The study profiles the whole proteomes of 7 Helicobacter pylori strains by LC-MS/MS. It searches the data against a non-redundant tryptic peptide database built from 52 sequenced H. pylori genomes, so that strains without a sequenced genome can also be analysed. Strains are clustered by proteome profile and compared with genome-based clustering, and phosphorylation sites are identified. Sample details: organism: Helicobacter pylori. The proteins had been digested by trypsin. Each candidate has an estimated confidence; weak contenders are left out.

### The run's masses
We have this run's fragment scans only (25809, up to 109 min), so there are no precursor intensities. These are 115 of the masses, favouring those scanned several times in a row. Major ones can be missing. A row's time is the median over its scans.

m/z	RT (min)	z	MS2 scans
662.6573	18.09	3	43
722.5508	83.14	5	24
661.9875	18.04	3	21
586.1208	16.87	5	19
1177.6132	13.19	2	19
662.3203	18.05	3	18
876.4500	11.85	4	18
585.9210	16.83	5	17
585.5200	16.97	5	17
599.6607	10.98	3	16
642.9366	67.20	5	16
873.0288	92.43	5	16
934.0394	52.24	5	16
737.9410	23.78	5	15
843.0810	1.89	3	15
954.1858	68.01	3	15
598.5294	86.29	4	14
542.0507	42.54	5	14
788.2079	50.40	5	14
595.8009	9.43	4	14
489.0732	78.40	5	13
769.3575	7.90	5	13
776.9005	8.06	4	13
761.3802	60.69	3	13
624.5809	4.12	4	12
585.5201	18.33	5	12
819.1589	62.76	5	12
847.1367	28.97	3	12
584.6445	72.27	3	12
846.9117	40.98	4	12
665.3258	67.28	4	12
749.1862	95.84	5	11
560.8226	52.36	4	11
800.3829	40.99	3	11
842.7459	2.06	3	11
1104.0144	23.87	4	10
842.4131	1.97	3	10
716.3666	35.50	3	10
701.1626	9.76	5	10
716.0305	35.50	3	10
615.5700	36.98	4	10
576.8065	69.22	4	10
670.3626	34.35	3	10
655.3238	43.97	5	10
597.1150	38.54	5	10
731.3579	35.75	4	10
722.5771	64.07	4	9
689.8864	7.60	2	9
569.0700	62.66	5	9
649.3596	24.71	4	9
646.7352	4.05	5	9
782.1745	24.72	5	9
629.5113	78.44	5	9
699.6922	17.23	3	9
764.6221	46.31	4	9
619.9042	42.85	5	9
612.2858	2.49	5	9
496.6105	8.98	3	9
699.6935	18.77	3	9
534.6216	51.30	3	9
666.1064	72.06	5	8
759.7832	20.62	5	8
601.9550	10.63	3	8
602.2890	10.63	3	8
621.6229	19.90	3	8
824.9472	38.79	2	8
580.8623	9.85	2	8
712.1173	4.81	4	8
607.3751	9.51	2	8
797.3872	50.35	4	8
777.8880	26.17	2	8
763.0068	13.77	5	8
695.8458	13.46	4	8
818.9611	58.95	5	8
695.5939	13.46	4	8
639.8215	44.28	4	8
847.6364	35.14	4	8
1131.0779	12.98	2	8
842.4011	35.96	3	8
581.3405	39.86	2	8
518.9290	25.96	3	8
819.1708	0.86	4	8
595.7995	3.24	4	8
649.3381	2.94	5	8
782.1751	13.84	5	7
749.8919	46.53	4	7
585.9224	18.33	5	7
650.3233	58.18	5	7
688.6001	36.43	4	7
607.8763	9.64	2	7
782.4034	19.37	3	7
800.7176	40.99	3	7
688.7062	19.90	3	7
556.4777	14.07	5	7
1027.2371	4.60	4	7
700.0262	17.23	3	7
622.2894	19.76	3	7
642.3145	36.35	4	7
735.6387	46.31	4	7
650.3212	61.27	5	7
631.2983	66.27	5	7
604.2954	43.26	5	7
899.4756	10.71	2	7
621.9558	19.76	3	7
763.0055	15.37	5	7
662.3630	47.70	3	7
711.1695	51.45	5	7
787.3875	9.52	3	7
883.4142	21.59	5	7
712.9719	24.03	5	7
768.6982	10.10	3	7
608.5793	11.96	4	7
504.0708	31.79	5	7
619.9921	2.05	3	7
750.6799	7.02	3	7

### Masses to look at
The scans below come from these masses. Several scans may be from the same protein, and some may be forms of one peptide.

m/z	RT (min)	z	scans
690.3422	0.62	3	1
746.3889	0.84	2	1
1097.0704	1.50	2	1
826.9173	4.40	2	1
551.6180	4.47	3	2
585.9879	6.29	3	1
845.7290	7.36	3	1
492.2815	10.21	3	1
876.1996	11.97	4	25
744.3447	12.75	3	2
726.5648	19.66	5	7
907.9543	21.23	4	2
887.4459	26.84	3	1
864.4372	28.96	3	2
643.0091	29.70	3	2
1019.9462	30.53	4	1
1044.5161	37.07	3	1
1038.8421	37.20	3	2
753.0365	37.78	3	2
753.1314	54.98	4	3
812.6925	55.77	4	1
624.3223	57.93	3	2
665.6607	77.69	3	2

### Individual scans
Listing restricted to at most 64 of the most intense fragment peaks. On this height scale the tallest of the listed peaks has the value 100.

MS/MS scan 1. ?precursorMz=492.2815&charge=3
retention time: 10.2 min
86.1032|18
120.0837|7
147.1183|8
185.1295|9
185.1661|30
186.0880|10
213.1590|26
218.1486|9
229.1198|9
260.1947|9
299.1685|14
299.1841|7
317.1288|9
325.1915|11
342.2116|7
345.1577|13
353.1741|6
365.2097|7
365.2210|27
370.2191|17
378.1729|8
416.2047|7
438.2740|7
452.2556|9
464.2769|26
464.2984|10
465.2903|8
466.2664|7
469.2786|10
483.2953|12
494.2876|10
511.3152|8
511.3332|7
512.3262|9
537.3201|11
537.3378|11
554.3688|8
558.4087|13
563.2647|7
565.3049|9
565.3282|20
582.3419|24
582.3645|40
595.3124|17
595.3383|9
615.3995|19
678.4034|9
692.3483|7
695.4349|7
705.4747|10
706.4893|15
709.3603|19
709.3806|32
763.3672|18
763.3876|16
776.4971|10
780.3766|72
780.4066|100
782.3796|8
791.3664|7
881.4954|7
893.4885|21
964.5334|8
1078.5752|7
Best match: LVLANALANMVFAK
Chance of being right: 99%
Also possible: none close
Fragment annotation:
- F immonium, 120.0837
- a2, 185.1661
- b2, 213.1590
- y2, 218.1486
- int. LAN, 299.1685
- int. ANM, 317.1288
- int. NMV, 345.1577
- y3, 365.2210
- b5-NH3, 494.2876
- b5, 511.3152
- a6, 554.3688
- b6-NH3, 565.3282
- b6, 582.3645
- y5, 595.3383
- y6-NH3, 692.3483
- b7, 695.4349
- y6, 709.3603
- y7-NH3, 763.3876
- y7, 780.4066
- y8, 893.4885
- y9, 964.5334
- y10, 1078.5752

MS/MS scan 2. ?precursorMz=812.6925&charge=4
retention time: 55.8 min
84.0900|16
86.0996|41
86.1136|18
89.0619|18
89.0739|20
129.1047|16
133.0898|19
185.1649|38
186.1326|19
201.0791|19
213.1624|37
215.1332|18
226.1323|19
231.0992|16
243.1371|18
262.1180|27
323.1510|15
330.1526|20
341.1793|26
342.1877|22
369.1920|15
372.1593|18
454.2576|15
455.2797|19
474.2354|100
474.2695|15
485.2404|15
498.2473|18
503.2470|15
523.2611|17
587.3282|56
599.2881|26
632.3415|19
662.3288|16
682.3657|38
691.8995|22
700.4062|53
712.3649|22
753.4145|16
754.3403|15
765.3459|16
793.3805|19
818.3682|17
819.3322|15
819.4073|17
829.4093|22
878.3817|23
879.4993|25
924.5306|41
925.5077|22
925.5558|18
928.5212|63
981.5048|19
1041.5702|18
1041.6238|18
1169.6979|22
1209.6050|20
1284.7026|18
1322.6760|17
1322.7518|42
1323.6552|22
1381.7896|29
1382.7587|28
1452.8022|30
Best match: IVINFSHLPATEIFNVAPDKIVEIIGQGGR
Chance of being right: 90%
Also possible: none close
Fragment annotation:
- a2, 185.1649
- b2, 213.1624
- int. PDK, 341.1793
- b8-NH3++, 454.2576
- y5, 474.2354
- int. VINF, 474.2695
- y6, 587.3282
- y7, 700.4062
- b8, 924.5306
- b25+++, 925.5077
- y9, 928.5212
- y10, 1041.6238
- y11, 1169.6979
- y12, 1284.7026
- y13, 1381.7896
- y14, 1452.8022

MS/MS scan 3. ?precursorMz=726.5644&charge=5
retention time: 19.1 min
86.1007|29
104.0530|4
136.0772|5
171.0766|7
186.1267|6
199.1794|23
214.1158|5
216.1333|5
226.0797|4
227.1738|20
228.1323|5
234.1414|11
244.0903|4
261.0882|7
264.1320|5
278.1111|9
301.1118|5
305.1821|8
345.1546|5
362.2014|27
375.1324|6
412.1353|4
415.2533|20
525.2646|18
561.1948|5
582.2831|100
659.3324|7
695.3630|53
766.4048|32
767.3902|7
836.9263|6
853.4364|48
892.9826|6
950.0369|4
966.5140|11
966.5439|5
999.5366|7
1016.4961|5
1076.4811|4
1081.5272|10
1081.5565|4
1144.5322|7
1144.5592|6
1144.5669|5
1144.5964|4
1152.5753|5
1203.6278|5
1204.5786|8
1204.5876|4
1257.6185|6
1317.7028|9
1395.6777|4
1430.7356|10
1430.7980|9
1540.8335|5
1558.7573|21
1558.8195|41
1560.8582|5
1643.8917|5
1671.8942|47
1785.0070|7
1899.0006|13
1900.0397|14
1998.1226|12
Best match: SKDIDTLYAHSGVQGRDLLQ[Deamidated]TLLIDSHNAGYAR
Chance of being right: 15%
Also possible: SKDIDTLYAHSGVQ[Deamidated]GRDLLQTLLIDSHNAGYAR (15%); SKDIDTLYAHSGVQGRDLLQTLLIDSHNAGYAR isolated at M+1 (10%); SKDIDTLYAHSGVQGRDLLQTLLIDSHN[Deamidated]AGYAR (10%)
Either deamidation, or the instrument picked a heavier isotope.
Fragment annotation, assuming the first:
- Y immonium, 136.0772
- b4-NH3++, 214.1158
- b2, 216.1333
- b21+++, 767.3902
- y15++, 836.9263
- b10, 1144.5669
- y13, 1430.7356

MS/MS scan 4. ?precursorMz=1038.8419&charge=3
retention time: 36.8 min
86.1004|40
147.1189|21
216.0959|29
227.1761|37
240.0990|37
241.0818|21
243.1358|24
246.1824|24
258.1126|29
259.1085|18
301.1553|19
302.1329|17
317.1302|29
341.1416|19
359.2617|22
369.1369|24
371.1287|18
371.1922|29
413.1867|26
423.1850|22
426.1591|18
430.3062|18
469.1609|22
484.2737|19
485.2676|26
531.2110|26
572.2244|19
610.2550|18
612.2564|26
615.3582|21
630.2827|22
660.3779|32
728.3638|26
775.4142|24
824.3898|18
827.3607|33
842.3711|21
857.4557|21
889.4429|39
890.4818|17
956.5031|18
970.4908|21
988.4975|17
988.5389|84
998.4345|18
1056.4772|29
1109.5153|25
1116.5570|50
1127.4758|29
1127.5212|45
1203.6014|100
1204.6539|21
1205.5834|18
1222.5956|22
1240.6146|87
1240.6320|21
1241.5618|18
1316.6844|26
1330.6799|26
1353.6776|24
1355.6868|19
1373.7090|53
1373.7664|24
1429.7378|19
Best match: LLEEQGGDVDALIEQMGLSQVNDTEAIVK
Chance of being right: 99%
Also possible: none close
Fragment annotation:
- b2, 227.1761
- y2, 246.1824
- int. TEA, 302.1329
- y3, 359.2617
- int. IEQ, 371.1922
- y4, 430.3062
- int. LIEQ, 484.2737
- b4, 485.2676
- y7, 775.4142
- b8-H2O, 824.3898
- y9, 988.5389
- b10, 1056.4772
- b11-H2O, 1109.5153
- b11, 1127.5212
- y11, 1203.6014
- b12-H2O, 1222.5956
- b12, 1240.6146
- y12, 1316.6844
- b13, 1353.6776
- y13, 1373.7090

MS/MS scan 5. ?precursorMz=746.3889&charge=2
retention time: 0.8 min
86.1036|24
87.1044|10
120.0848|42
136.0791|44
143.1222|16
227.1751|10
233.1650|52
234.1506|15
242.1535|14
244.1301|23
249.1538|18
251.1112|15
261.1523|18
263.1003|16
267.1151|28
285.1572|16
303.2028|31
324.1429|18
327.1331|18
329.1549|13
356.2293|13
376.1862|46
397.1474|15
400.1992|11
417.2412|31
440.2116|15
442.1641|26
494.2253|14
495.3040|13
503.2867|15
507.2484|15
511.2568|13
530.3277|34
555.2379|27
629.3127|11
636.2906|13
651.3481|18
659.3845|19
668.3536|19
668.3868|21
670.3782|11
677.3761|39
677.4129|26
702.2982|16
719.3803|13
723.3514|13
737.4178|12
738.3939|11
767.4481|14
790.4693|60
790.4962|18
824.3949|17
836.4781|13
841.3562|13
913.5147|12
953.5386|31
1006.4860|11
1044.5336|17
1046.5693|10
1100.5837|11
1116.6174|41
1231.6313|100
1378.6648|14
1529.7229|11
Best match: LFDYYLFLNGVK
Chance of being right: 99%
Also possible: none close
Fragment annotation:
- a2, 233.1650
- int. LNG, 285.1572
- y3, 303.2028
- b3, 376.1862
- y4, 417.2412
- y5, 530.3277
- y7, 790.4693
- y8, 953.5386
- y9, 1116.6174
- y10, 1231.6313

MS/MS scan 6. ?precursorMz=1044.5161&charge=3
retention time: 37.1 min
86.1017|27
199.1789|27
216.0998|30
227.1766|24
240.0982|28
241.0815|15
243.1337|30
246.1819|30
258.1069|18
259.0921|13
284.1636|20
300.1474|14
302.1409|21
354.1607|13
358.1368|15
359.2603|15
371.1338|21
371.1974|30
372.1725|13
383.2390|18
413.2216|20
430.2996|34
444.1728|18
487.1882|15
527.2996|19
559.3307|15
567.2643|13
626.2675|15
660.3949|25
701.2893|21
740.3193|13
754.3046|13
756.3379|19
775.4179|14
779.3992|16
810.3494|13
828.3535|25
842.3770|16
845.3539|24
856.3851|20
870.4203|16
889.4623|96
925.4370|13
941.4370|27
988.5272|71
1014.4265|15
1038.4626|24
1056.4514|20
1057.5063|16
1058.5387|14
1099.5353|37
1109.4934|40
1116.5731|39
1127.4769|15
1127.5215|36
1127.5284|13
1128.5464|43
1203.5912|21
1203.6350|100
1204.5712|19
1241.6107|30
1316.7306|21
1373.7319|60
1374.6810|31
Best match: LLEEQGGDVDALIEQM[Oxidation]GLSQVNDTEAIVK isolated at M+1
Chance of being right: 85%
Also possible: none close
Fragment annotation:
- a2, 199.1789
- int. SQ, 216.0998
- b2, 227.1766
- int. EQ-H2O, 240.0982
- int. EE-H2O, 241.0815
- int. LE, 243.1337
- y2, 246.1819
- int. EQ, 258.1069
- int. EE, 259.0921
- int. QGGD, 358.1368
- y3, 359.2603
- y4, 430.2996
- int. EEQG, 444.1728
- y6, 660.3949
- y7, 775.4179
- b8, 842.3770
- y8, 889.4623
- y9, 988.5272
- b10-H2O, 1038.4626
- b11-H2O, 1109.4934
- y10, 1116.5731
- b11, 1127.5215
- y11, 1203.6350
- y12, 1316.7306
- y13, 1373.7319

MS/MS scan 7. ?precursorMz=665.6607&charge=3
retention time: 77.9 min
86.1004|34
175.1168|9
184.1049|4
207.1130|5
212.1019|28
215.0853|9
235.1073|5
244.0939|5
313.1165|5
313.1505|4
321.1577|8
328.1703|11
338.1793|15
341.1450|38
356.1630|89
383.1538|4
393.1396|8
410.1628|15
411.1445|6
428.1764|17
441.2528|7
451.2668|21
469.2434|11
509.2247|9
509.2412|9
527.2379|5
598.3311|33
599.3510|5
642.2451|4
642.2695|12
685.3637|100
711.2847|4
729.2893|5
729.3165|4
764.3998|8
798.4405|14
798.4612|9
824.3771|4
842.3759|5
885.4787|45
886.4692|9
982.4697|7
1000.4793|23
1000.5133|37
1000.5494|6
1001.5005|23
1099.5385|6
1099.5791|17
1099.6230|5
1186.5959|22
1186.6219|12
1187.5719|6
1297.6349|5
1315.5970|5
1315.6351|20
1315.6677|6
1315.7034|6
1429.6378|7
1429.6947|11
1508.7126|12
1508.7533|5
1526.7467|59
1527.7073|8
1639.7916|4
Best match: C[Pyro-carbamidomethyl]VLLPNESVDSLSFLYR
Chance of being right: 70%
Also possible: none close
Fragment annotation:
- y1, 175.1168
- int. SF-CO, 207.1130
- int. PN, 212.1019
- a2, 215.0853
- int. SF, 235.1073
- int. NE, 244.0939
- y2-NH3, 321.1577
- a3, 328.1703
- y2, 338.1793
- int. PNE, 341.1450
- b3, 356.1630
- int. PNES, 428.1764
- a4, 441.2528
- y3, 451.2668
- b4, 469.2434
- y4, 598.3311
- int. PNESVD, 642.2695
- y5, 685.3637
- y6, 798.4612
- y7, 885.4787
- y8, 1000.5133
- y9, 1099.5791
- y10, 1186.6219
- y11-H2O, 1297.6349
- y11, 1315.6677
- y12, 1429.6947
- y13-H2O, 1508.7533
- y13, 1526.7467
- b14-NH3, 1527.7073
- b15-H2O, 1639.7916

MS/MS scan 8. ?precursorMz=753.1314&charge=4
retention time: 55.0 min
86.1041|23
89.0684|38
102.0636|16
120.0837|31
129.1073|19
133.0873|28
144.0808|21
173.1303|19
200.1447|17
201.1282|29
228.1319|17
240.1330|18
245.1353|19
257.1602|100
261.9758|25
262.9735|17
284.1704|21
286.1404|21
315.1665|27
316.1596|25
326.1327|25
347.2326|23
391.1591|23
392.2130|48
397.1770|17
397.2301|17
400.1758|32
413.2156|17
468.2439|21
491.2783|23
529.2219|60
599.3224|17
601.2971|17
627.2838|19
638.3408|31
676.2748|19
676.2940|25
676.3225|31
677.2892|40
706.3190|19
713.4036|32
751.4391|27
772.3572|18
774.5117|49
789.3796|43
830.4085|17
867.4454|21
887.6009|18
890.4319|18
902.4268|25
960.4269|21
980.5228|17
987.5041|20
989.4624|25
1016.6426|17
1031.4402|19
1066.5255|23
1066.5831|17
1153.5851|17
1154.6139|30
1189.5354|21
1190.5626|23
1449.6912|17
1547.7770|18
Best match: [Carbamidomethyl]-IDNEFIINPSTSLLNQSSLDLFVSGTK
Chance of being right: 40%
Also possible: none close
Fragment annotation:
- F immonium, 120.0837
- b2, 286.1404
- int. NEF, 391.1591
- y4, 392.2130
- b3, 400.1758
- y5, 491.2783
- b4, 529.2219
- y6, 638.3408
- b5, 676.2940
- y7, 751.4391
- b6-NH3, 772.3572
- b6, 789.3796
- y10, 1066.5831

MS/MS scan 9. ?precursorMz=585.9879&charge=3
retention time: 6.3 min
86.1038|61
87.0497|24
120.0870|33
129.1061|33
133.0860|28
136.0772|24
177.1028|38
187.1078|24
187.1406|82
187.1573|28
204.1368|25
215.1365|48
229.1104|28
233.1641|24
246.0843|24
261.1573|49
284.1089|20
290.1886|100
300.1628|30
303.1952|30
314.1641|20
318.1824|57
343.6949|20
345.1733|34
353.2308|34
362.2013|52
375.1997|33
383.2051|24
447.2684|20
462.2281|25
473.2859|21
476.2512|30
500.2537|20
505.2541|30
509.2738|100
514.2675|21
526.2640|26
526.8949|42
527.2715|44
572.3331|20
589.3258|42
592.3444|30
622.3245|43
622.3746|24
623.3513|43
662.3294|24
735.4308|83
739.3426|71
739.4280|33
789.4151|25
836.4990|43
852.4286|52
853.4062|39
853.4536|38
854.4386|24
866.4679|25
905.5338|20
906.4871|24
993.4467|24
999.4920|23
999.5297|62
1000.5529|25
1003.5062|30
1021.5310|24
Best match: TIFLNPAYTILFQSK
Chance of being right: 80%
Also possible: none close
Fragment annotation:
- Y immonium, 136.0772
- a2, 187.1406
- b2, 215.1365
- y3-NH3, 345.1733
- b3, 362.2013
- int. FLN, 375.1997
- y4, 509.2738
- y9-NH3++, 527.2715
- b5, 589.3258
- y6, 735.4308
- b7-H2O, 739.4280
- y7, 836.4990
- y8, 999.5297
- b9-H2O, 1003.5062
- b9, 1021.5310

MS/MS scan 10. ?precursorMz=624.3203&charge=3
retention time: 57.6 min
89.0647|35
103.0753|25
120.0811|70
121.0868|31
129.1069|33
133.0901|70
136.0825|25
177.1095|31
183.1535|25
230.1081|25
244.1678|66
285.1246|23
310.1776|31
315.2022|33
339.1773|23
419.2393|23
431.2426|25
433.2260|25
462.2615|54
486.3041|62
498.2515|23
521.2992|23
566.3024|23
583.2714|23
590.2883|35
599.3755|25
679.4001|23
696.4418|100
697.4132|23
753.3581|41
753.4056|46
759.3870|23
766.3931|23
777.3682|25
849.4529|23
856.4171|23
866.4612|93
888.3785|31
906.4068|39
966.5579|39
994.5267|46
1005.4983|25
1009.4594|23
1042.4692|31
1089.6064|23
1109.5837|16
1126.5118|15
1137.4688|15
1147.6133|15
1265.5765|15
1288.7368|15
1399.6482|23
Best match: FASLESAAEVLYQFAPK
Chance of being right: 90%
Also possible: none close
Fragment annotation:
- F immonium, 120.0811
- y2, 244.1678
- y3, 315.2022
- y6, 753.4056
- b8, 777.3682
- y7-NH3, 849.4529
- y7, 866.4612
- b9, 906.4068
- b10, 1005.4983
- y10-H2O, 1147.6133

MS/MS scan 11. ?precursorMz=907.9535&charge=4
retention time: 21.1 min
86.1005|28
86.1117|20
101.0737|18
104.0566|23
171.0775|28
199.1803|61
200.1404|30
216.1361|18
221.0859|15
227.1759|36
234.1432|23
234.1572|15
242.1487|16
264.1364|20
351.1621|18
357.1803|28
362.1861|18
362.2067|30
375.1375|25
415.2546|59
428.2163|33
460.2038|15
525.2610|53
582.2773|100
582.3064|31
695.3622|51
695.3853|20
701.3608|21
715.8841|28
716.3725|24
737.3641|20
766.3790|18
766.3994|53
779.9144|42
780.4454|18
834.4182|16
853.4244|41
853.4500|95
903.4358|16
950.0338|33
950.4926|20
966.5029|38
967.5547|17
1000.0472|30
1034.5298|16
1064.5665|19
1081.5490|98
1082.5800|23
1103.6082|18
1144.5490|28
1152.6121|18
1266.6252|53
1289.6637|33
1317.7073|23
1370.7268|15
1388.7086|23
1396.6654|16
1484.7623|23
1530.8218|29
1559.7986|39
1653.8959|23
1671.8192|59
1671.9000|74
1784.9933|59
Best match: SKDIDTLYAHSGVQGRDLLQTLLIDSHN[Deamidated]AGYAR
Chance of being right: 20%
Also possible: SKDIDTLYAHSGVQ[Deamidated]GRDLLQTLLIDSHNAGYAR (10%); SKDIDTLYAHSGVQGRDLLQTLLIDSHNAGYAR isolated at M+1 (10%); SKDIDTLYAHSGVQGRDLLQ[Deamidated]TLLIDSHNAGYAR (5%)
Either deamidation, or the instrument picked a heavier isotope.
Fragment annotation, assuming the first:
- b2, 216.1361
- y13++, 716.3725
- b10, 1144.5490
- y14, 1559.7986

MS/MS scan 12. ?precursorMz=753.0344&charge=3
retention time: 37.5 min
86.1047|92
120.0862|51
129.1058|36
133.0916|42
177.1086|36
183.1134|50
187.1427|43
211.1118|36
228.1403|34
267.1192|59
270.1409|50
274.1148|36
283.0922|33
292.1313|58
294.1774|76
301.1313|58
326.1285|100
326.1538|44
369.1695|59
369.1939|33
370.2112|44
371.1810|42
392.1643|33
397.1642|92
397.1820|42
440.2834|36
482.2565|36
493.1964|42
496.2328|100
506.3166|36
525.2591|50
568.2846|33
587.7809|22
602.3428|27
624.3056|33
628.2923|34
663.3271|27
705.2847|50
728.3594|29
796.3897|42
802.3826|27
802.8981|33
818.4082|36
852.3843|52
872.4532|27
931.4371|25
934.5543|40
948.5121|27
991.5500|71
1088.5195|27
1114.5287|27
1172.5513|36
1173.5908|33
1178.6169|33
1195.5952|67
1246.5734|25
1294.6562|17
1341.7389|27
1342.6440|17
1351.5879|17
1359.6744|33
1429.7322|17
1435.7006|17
Best match: [Gln->pyro-Glu]-QVDAVMSNSFGFGGTNGVVIFK
Chance of being right: 90%
Also possible: none close
Fragment annotation:
- a2, 183.1134
- b2, 211.1118
- y2, 294.1774
- b3, 326.1285
- a4, 369.1695
- b4, 397.1642
- b5, 496.2328
- y13-NH3++, 663.3271
- y9, 934.5543
- y10, 991.5500
- y12-NH3, 1178.6169
- y14, 1429.7322

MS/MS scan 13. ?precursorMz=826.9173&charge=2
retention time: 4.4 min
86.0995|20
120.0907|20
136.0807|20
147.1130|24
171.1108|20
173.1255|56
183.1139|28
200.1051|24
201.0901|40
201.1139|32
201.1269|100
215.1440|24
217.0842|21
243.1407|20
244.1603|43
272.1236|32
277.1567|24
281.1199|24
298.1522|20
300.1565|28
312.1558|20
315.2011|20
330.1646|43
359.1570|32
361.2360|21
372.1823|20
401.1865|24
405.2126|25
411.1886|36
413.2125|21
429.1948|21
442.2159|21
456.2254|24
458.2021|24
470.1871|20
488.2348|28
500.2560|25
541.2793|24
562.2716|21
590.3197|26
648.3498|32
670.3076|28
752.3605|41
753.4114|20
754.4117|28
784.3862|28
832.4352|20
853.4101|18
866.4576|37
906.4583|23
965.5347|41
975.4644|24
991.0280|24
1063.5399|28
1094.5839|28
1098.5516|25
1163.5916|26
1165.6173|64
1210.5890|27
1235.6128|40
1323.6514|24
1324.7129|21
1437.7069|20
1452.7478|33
Best match: SLESAAEVLYQFAPK
Chance of being right: 99%
Also possible: none close
Fragment annotation:
- y1, 147.1130
- a2, 173.1255
- b2-H2O, 183.1139
- b2, 201.1269
- int. AAE, 272.1236
- int. AEV, 300.1565
- b3-H2O, 312.1558
- y3, 315.2011
- b3, 330.1646
- int. ESAA, 359.1570
- int. LYQ, 405.2126
- b5, 488.2348
- y5, 590.3197
- b7-H2O, 670.3076
- y8, 965.5347
- b10, 1063.5399
- y9, 1094.5839
- y10, 1165.6173
- y13, 1452.7478

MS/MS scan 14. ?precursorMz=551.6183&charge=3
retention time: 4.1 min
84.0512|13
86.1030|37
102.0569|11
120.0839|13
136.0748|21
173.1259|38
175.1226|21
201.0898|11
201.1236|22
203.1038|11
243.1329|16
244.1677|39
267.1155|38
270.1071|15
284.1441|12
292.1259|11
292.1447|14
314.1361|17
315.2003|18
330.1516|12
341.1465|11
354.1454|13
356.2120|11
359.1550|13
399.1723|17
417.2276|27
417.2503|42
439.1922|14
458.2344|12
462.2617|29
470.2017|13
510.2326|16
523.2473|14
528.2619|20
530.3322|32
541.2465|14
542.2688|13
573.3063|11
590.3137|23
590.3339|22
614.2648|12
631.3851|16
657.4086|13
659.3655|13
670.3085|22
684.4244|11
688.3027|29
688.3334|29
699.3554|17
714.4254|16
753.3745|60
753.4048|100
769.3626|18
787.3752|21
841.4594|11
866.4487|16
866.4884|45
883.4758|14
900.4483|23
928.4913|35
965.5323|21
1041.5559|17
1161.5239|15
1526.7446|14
Same neutral mass as scan 13, at another charge and at about the same time. Recurring here: scan 13's b2, y3, y5 and y8.
Best match: SLESAAEVLYQFAPK
Chance of being right: 99%
Also possible: none close
Fragment annotation:
- Y immonium, 136.0748
- a2, 173.1259
- b2, 201.1236
- y2, 244.1677
- y3, 315.2003
- int. ESAA, 359.1550
- int. YQFA, 510.2326
- y5-NH3, 573.3063
- y5, 590.3339
- b7-H2O, 670.3085
- b7, 688.3027
- y6, 753.4048
- b8-H2O, 769.3626
- b8, 787.3752
- y7, 866.4884
- y8, 965.5323

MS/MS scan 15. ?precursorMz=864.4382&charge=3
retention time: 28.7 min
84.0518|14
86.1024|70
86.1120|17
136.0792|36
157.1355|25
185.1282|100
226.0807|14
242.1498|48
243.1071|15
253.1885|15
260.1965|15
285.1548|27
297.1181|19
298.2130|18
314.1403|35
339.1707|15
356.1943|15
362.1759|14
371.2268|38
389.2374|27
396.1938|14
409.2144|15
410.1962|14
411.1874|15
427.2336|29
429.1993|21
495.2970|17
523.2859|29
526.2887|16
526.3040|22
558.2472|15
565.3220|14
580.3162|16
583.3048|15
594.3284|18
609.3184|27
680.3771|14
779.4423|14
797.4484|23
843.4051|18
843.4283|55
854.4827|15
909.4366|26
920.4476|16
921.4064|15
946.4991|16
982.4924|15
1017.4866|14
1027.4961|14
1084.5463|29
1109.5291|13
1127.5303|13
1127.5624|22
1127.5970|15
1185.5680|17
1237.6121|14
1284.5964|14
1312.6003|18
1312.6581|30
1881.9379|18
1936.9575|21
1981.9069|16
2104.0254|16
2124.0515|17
Best match: GIYPTETFVTAVGQGNIYADFLSK
Chance of being right: 60%
Also possible: none close
Fragment annotation:
- y5, 609.3184
- y7, 843.4283
- b8, 909.4366
- y10, 1127.5624
- y11-H2O, 1237.6121
- y12, 1312.6581

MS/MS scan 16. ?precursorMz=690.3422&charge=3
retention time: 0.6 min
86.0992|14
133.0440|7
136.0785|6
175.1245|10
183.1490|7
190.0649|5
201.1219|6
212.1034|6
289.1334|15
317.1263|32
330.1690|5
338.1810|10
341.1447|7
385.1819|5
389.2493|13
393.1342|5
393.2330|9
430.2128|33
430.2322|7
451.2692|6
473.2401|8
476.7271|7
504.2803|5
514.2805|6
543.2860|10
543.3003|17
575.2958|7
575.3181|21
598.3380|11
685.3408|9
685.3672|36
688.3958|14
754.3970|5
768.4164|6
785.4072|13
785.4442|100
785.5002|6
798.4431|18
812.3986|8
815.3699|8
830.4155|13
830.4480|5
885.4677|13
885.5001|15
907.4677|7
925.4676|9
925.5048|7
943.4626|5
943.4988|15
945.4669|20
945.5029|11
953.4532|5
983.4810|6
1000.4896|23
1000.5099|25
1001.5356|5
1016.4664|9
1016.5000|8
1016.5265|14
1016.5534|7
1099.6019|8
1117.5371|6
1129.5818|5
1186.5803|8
Best match: [Carbamidomethyl]-C[Carbamidomethyl]VLLPNESVDSLSFLYR
Chance of being right: 75%
Also possible: none close
Fragment annotation:
- L/I immonium, 86.0992
- C(cam) immonium, 133.0440
- Y immonium, 136.0785
- a1, 190.0649
- a2, 289.1334
- b2, 317.1263
- y2, 338.1810
- int. PNE, 341.1447
- b3, 430.2128
- y3, 451.2692
- b4, 543.3003
- y4, 598.3380
- y5, 685.3672
- b6, 754.3970
- y6, 798.4431
- y7, 885.4677
- b8-NH3, 953.4532
- y8-NH3, 983.4810
- y8, 1000.5099

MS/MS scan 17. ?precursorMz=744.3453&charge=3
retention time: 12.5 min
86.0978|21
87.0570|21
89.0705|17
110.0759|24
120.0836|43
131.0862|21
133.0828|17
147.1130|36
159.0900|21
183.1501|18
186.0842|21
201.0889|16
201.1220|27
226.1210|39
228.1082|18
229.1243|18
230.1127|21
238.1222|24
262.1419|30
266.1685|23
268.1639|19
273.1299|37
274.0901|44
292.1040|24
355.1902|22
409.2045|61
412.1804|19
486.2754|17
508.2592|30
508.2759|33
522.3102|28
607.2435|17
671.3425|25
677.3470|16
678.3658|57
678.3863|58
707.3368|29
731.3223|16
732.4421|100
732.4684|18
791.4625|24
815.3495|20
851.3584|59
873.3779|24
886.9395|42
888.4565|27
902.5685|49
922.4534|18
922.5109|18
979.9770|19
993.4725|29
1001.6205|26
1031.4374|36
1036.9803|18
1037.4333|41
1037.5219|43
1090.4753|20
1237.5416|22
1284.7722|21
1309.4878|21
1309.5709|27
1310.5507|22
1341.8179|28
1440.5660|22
Best match: SANWSEREAYDMLGIVFDK
Chance of being right: 99%
Also possible: none close
Fragment annotation:
- L/I immonium, 86.0978
- F immonium, 120.0836
- y1, 147.1130
- W immonium, 159.0900
- y2, 262.1419
- y3, 409.2045
- y4, 508.2759
- y6, 678.3863
- y7, 791.4625
- y15++, 886.9395
- y8, 922.5109
- y16++, 979.9770
- b9, 1031.4374
- y17++, 1036.9803
- y9, 1037.5219
- b12, 1440.5660

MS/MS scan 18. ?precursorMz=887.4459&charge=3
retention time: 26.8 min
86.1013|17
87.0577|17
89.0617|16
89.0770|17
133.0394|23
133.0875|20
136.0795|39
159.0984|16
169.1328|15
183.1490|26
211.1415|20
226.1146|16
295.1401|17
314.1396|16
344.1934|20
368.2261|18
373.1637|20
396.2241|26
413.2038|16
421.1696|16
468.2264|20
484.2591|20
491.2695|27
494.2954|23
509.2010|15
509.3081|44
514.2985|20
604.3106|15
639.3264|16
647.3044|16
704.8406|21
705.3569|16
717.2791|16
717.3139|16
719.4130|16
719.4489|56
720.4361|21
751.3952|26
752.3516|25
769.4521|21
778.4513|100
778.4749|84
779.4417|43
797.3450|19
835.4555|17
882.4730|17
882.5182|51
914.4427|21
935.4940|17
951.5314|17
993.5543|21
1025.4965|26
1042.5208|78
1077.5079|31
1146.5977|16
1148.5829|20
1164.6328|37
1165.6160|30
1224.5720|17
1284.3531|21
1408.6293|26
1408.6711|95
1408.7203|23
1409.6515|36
Best match: IPLNAPIYC[Carbamidomethyl]PLPSFYYEQSLFK
Chance of being right: 90%
Also possible: none close
Fragment annotation:
- a2, 183.1490
- b2, 211.1415
- int. PLNA, 396.2241
- int. YEQ, 421.1696
- int. C[Carbamidomethyl]PLP, 468.2264
- y4, 494.2954
- b5, 509.3081
- y10-H2O++, 647.3044
- y11++, 704.8406
- int. PLPSFY, 705.3569
- b7, 719.4489
- y6, 751.3952
- b8, 882.5182
- b9-NH3, 1025.4965
- b9, 1042.5208
- y8, 1077.5079
- y9, 1224.5720
- y11, 1408.6711

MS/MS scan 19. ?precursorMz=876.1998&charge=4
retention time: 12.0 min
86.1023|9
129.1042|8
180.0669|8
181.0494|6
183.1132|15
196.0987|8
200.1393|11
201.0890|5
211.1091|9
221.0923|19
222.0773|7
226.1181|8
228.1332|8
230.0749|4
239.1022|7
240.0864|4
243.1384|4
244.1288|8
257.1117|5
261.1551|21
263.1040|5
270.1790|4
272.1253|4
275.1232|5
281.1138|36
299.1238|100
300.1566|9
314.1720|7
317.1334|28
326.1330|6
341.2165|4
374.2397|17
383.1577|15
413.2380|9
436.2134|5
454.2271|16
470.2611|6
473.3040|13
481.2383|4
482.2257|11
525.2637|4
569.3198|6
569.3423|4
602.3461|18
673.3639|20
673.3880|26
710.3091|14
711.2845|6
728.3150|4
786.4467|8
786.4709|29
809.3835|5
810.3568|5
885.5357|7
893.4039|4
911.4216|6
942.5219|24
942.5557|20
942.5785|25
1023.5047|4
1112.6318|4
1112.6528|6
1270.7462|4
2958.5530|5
Best match: none found

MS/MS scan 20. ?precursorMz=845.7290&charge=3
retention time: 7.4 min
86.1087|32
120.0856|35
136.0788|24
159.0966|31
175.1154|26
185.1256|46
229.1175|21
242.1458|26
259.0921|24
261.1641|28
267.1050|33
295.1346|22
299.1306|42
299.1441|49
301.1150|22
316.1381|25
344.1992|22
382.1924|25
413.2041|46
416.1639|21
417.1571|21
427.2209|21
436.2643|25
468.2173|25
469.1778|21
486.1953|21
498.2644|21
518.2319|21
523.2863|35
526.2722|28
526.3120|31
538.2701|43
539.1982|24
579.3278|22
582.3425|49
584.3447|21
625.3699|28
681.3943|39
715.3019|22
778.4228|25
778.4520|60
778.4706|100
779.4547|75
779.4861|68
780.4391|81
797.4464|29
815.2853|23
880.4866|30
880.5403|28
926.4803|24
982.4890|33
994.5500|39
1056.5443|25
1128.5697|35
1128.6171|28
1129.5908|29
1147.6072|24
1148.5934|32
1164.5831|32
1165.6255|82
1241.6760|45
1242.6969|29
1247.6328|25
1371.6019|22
Best match: no peptide assigned

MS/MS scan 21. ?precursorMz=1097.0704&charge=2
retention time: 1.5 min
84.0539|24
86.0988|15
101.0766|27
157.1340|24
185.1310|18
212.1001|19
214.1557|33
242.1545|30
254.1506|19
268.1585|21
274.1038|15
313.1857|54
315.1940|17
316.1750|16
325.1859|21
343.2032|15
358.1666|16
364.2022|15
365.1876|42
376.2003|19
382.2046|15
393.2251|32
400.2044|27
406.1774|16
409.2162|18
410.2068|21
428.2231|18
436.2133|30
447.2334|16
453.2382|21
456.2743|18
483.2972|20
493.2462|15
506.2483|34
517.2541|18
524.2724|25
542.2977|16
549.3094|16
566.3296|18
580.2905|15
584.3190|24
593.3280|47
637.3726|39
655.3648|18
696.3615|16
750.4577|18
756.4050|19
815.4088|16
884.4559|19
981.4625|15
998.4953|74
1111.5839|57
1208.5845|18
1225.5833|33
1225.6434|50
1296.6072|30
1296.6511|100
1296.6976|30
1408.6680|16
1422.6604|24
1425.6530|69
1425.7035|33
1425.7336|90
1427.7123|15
Best match: AIQLGTAIEANINQYSIFAR
Chance of being right: 50%
Also possible: AIQLGTAIEANINQYSLFAR (50%)
These differ only by I and L, which have the same mass.
Fragment annotation, assuming the first:
- L/I immonium, 86.0988
- a2, 157.1340
- b2, 185.1310
- b3, 313.1857
- y3-NH3, 376.2003
- y3, 393.2251
- b5, 483.2972
- b6-H2O, 566.3296
- b7-H2O, 637.3726
- b7, 655.3648
- b8-H2O, 750.4577
- y6, 756.4050
- y7, 884.4559
- y8-NH3, 981.4625
- y8, 998.4953
- y9, 1111.5839
- y10-NH3, 1208.5845
- y10, 1225.6434
- y11, 1296.6511
- y12-NH3, 1408.6680
- y12, 1425.7035

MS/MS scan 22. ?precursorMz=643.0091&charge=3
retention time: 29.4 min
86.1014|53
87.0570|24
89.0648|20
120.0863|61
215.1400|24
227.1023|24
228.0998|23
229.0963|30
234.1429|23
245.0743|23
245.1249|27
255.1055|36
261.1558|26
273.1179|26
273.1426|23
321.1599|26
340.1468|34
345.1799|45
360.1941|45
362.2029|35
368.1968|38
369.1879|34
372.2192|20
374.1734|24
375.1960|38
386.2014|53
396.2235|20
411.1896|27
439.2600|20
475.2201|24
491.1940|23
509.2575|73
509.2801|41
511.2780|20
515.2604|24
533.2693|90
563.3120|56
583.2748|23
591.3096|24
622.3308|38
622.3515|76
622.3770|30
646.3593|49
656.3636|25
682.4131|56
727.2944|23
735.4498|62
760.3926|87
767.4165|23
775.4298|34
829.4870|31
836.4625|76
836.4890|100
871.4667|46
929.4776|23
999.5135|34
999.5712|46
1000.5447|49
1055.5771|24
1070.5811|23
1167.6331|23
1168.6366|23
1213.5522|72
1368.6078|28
Best match: [Carbamidomethyl]-NTIFLNPAYTILFQSK
Chance of being right: 70%
Also possible: none close
Fragment annotation:
- y2, 234.1429
- a2, 245.1249
- b2-H2O, 255.1055
- b2, 273.1179
- y3-NH3, 345.1799
- y3, 362.2029
- b3-H2O, 368.1968
- b3, 386.2014
- int. LNPA, 396.2235
- b4-H2O, 515.2604
- b4, 533.2693
- y5, 622.3515
- b5, 646.3593
- y6, 735.4498
- b6, 760.3926
- y7, 836.4890
- y9, 1070.5811
- y10, 1167.6331
- y10 isotope, 1168.6366

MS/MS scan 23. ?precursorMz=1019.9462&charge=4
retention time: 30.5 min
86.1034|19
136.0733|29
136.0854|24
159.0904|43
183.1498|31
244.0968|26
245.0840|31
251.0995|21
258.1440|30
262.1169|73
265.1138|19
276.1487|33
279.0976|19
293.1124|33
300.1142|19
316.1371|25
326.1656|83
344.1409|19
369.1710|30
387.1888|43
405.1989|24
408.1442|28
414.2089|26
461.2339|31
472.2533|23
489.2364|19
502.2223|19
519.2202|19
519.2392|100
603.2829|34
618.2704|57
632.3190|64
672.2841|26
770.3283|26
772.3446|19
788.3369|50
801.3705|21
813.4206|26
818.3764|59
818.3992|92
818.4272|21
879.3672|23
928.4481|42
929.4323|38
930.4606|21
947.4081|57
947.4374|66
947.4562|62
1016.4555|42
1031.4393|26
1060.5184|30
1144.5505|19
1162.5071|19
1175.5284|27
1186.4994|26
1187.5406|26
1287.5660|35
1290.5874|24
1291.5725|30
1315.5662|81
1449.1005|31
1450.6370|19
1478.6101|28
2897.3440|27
Best match: FNPIDYESTIPSDFRPIDEEEYEDDLEWLNEEK
Chance of being right: 90%
Also possible: none close
Fragment annotation:
- Y immonium, 136.0733
- W immonium, 159.0904
- y2-H2O, 258.1440
- b2, 262.1169
- int. DDL, 344.1409
- y3-H2O, 387.1888
- y3, 405.1989
- int. WLN, 414.2089
- b4, 472.2533
- y4-NH3, 502.2223
- y4, 519.2392
- int. PSDFR, 603.2829
- int. PIDYE, 618.2704
- y5, 632.3190
- y6-NH3, 801.3705
- y6, 818.3992
- y7-H2O, 929.4323
- y7, 947.4562
- y8, 1060.5184
- y10, 1290.5874

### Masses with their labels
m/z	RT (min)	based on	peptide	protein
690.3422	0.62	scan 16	[Carbamidomethyl]-C[Carbamidomethyl]VLLPNESVDSLSFLYR (uncertain)	NADH-quinone oxidoreductase (A0A7G1HP99), if the peptide is right
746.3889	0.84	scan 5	LFDYYLFLNGVK	Uncharacterized protein (A0ABD4B8Y1)
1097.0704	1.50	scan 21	AIQLGTAIEANINQYSIFAR (I or L uncertain)	gatB
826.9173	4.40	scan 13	SLESAAEVLYQFAPK	vacA
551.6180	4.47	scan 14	SLESAAEVLYQFAPK	vacA
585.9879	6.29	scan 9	TIFLNPAYTILFQSK (uncertain)	GSP synthase (Q5EDD8), if the peptide is right
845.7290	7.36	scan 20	unassigned	-
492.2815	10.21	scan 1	LVLANALANMVFAK	Uncharacterized protein (A0ABD4B8Y1)
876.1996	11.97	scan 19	unassigned	-
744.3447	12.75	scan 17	SANWSEREAYDMLGIVFDK	NADH-quinone oxidoreductase (A0A7G1HP99)
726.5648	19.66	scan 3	SKDIDTLYAHSGVQGRDLLQ[Deamidated]TLLIDSHNAGYAR (only a guess)	vacA, if the peptide is right
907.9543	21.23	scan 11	SKDIDTLYAHSGVQGRDLLQTLLIDSHN[Deamidated]AGYAR (only a guess)	vacA, if the peptide is right
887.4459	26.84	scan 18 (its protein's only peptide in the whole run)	IPLNAPIYC[Carbamidomethyl]PLPSFYYEQSLFK	UDP-2,3-diacylglucosamine diphosphatase (A0A7K1P102) (rests on one peptide)
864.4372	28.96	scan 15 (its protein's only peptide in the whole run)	GIYPTETFVTAVGQGNIYADFLSK (uncertain)	Outer membrane beta-barrel protein HofB (A0AB36S2G5), if the peptide is right (rests on one peptide)
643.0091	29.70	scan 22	[Carbamidomethyl]-NTIFLNPAYTILFQSK (uncertain)	GSP synthase (Q5EDD8), if the peptide is right
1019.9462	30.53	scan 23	FNPIDYESTIPSDFRPIDEEEYEDDLEWLNEEK	Uncharacterized protein (A0ABD4B8Y1)
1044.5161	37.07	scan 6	LLEEQGGDVDALIEQM[Oxidation]GLSQVNDTEAIVK isolated at M+1	gatB
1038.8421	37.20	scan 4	LLEEQGGDVDALIEQMGLSQVNDTEAIVK	gatB
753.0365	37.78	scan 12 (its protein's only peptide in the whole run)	[Gln->pyro-Glu]-QVDAVMSNSFGFGGTNGVVIFK	3-oxoacyl-[acyl-carrier-protein] synthase 2 (A0ABD4B6A9) (rests on one peptide)
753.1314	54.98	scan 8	[Carbamidomethyl]-IDNEFIINPSTSLLNQSSLDLFVSGTK (only a guess)	a variant or close relative of pnp, if the peptide is right
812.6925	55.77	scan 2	IVINFSHLPATEIFNVAPDKIVEIIGQGGR	a variant or close relative of pnp
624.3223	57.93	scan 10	FASLESAAEVLYQFAPK	vacA
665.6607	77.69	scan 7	C[Pyro-carbamidomethyl]VLLPNESVDSLSFLYR (uncertain)	NADH-quinone oxidoreductase (A0A7G1HP99), if the peptide is right

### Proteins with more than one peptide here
- Scans 1, 5 and 23: 3 peptides of Uncharacterized protein (AM496_00225, A0ABD4B8Y1). These scans cover residues 40-53, 71-103 and 107-118 of its 190 residues.
- Scans 4, 6 and 21: 2 peptides of Aspartyl/glutamyl-tRNA(Asn/Gln) amidotransferase subunit B (gatB, O25372). These scans cover residues 59-78 and 394-422 of its 474 residues.
- Scans 10, 13 and 14: 2 peptides of Vacuolating cytotoxin autotransporter (vacA, Q60FM8). These scans cover residues 1007-1023 of its 1296 residues. Scans 3 and 11 may belong here too.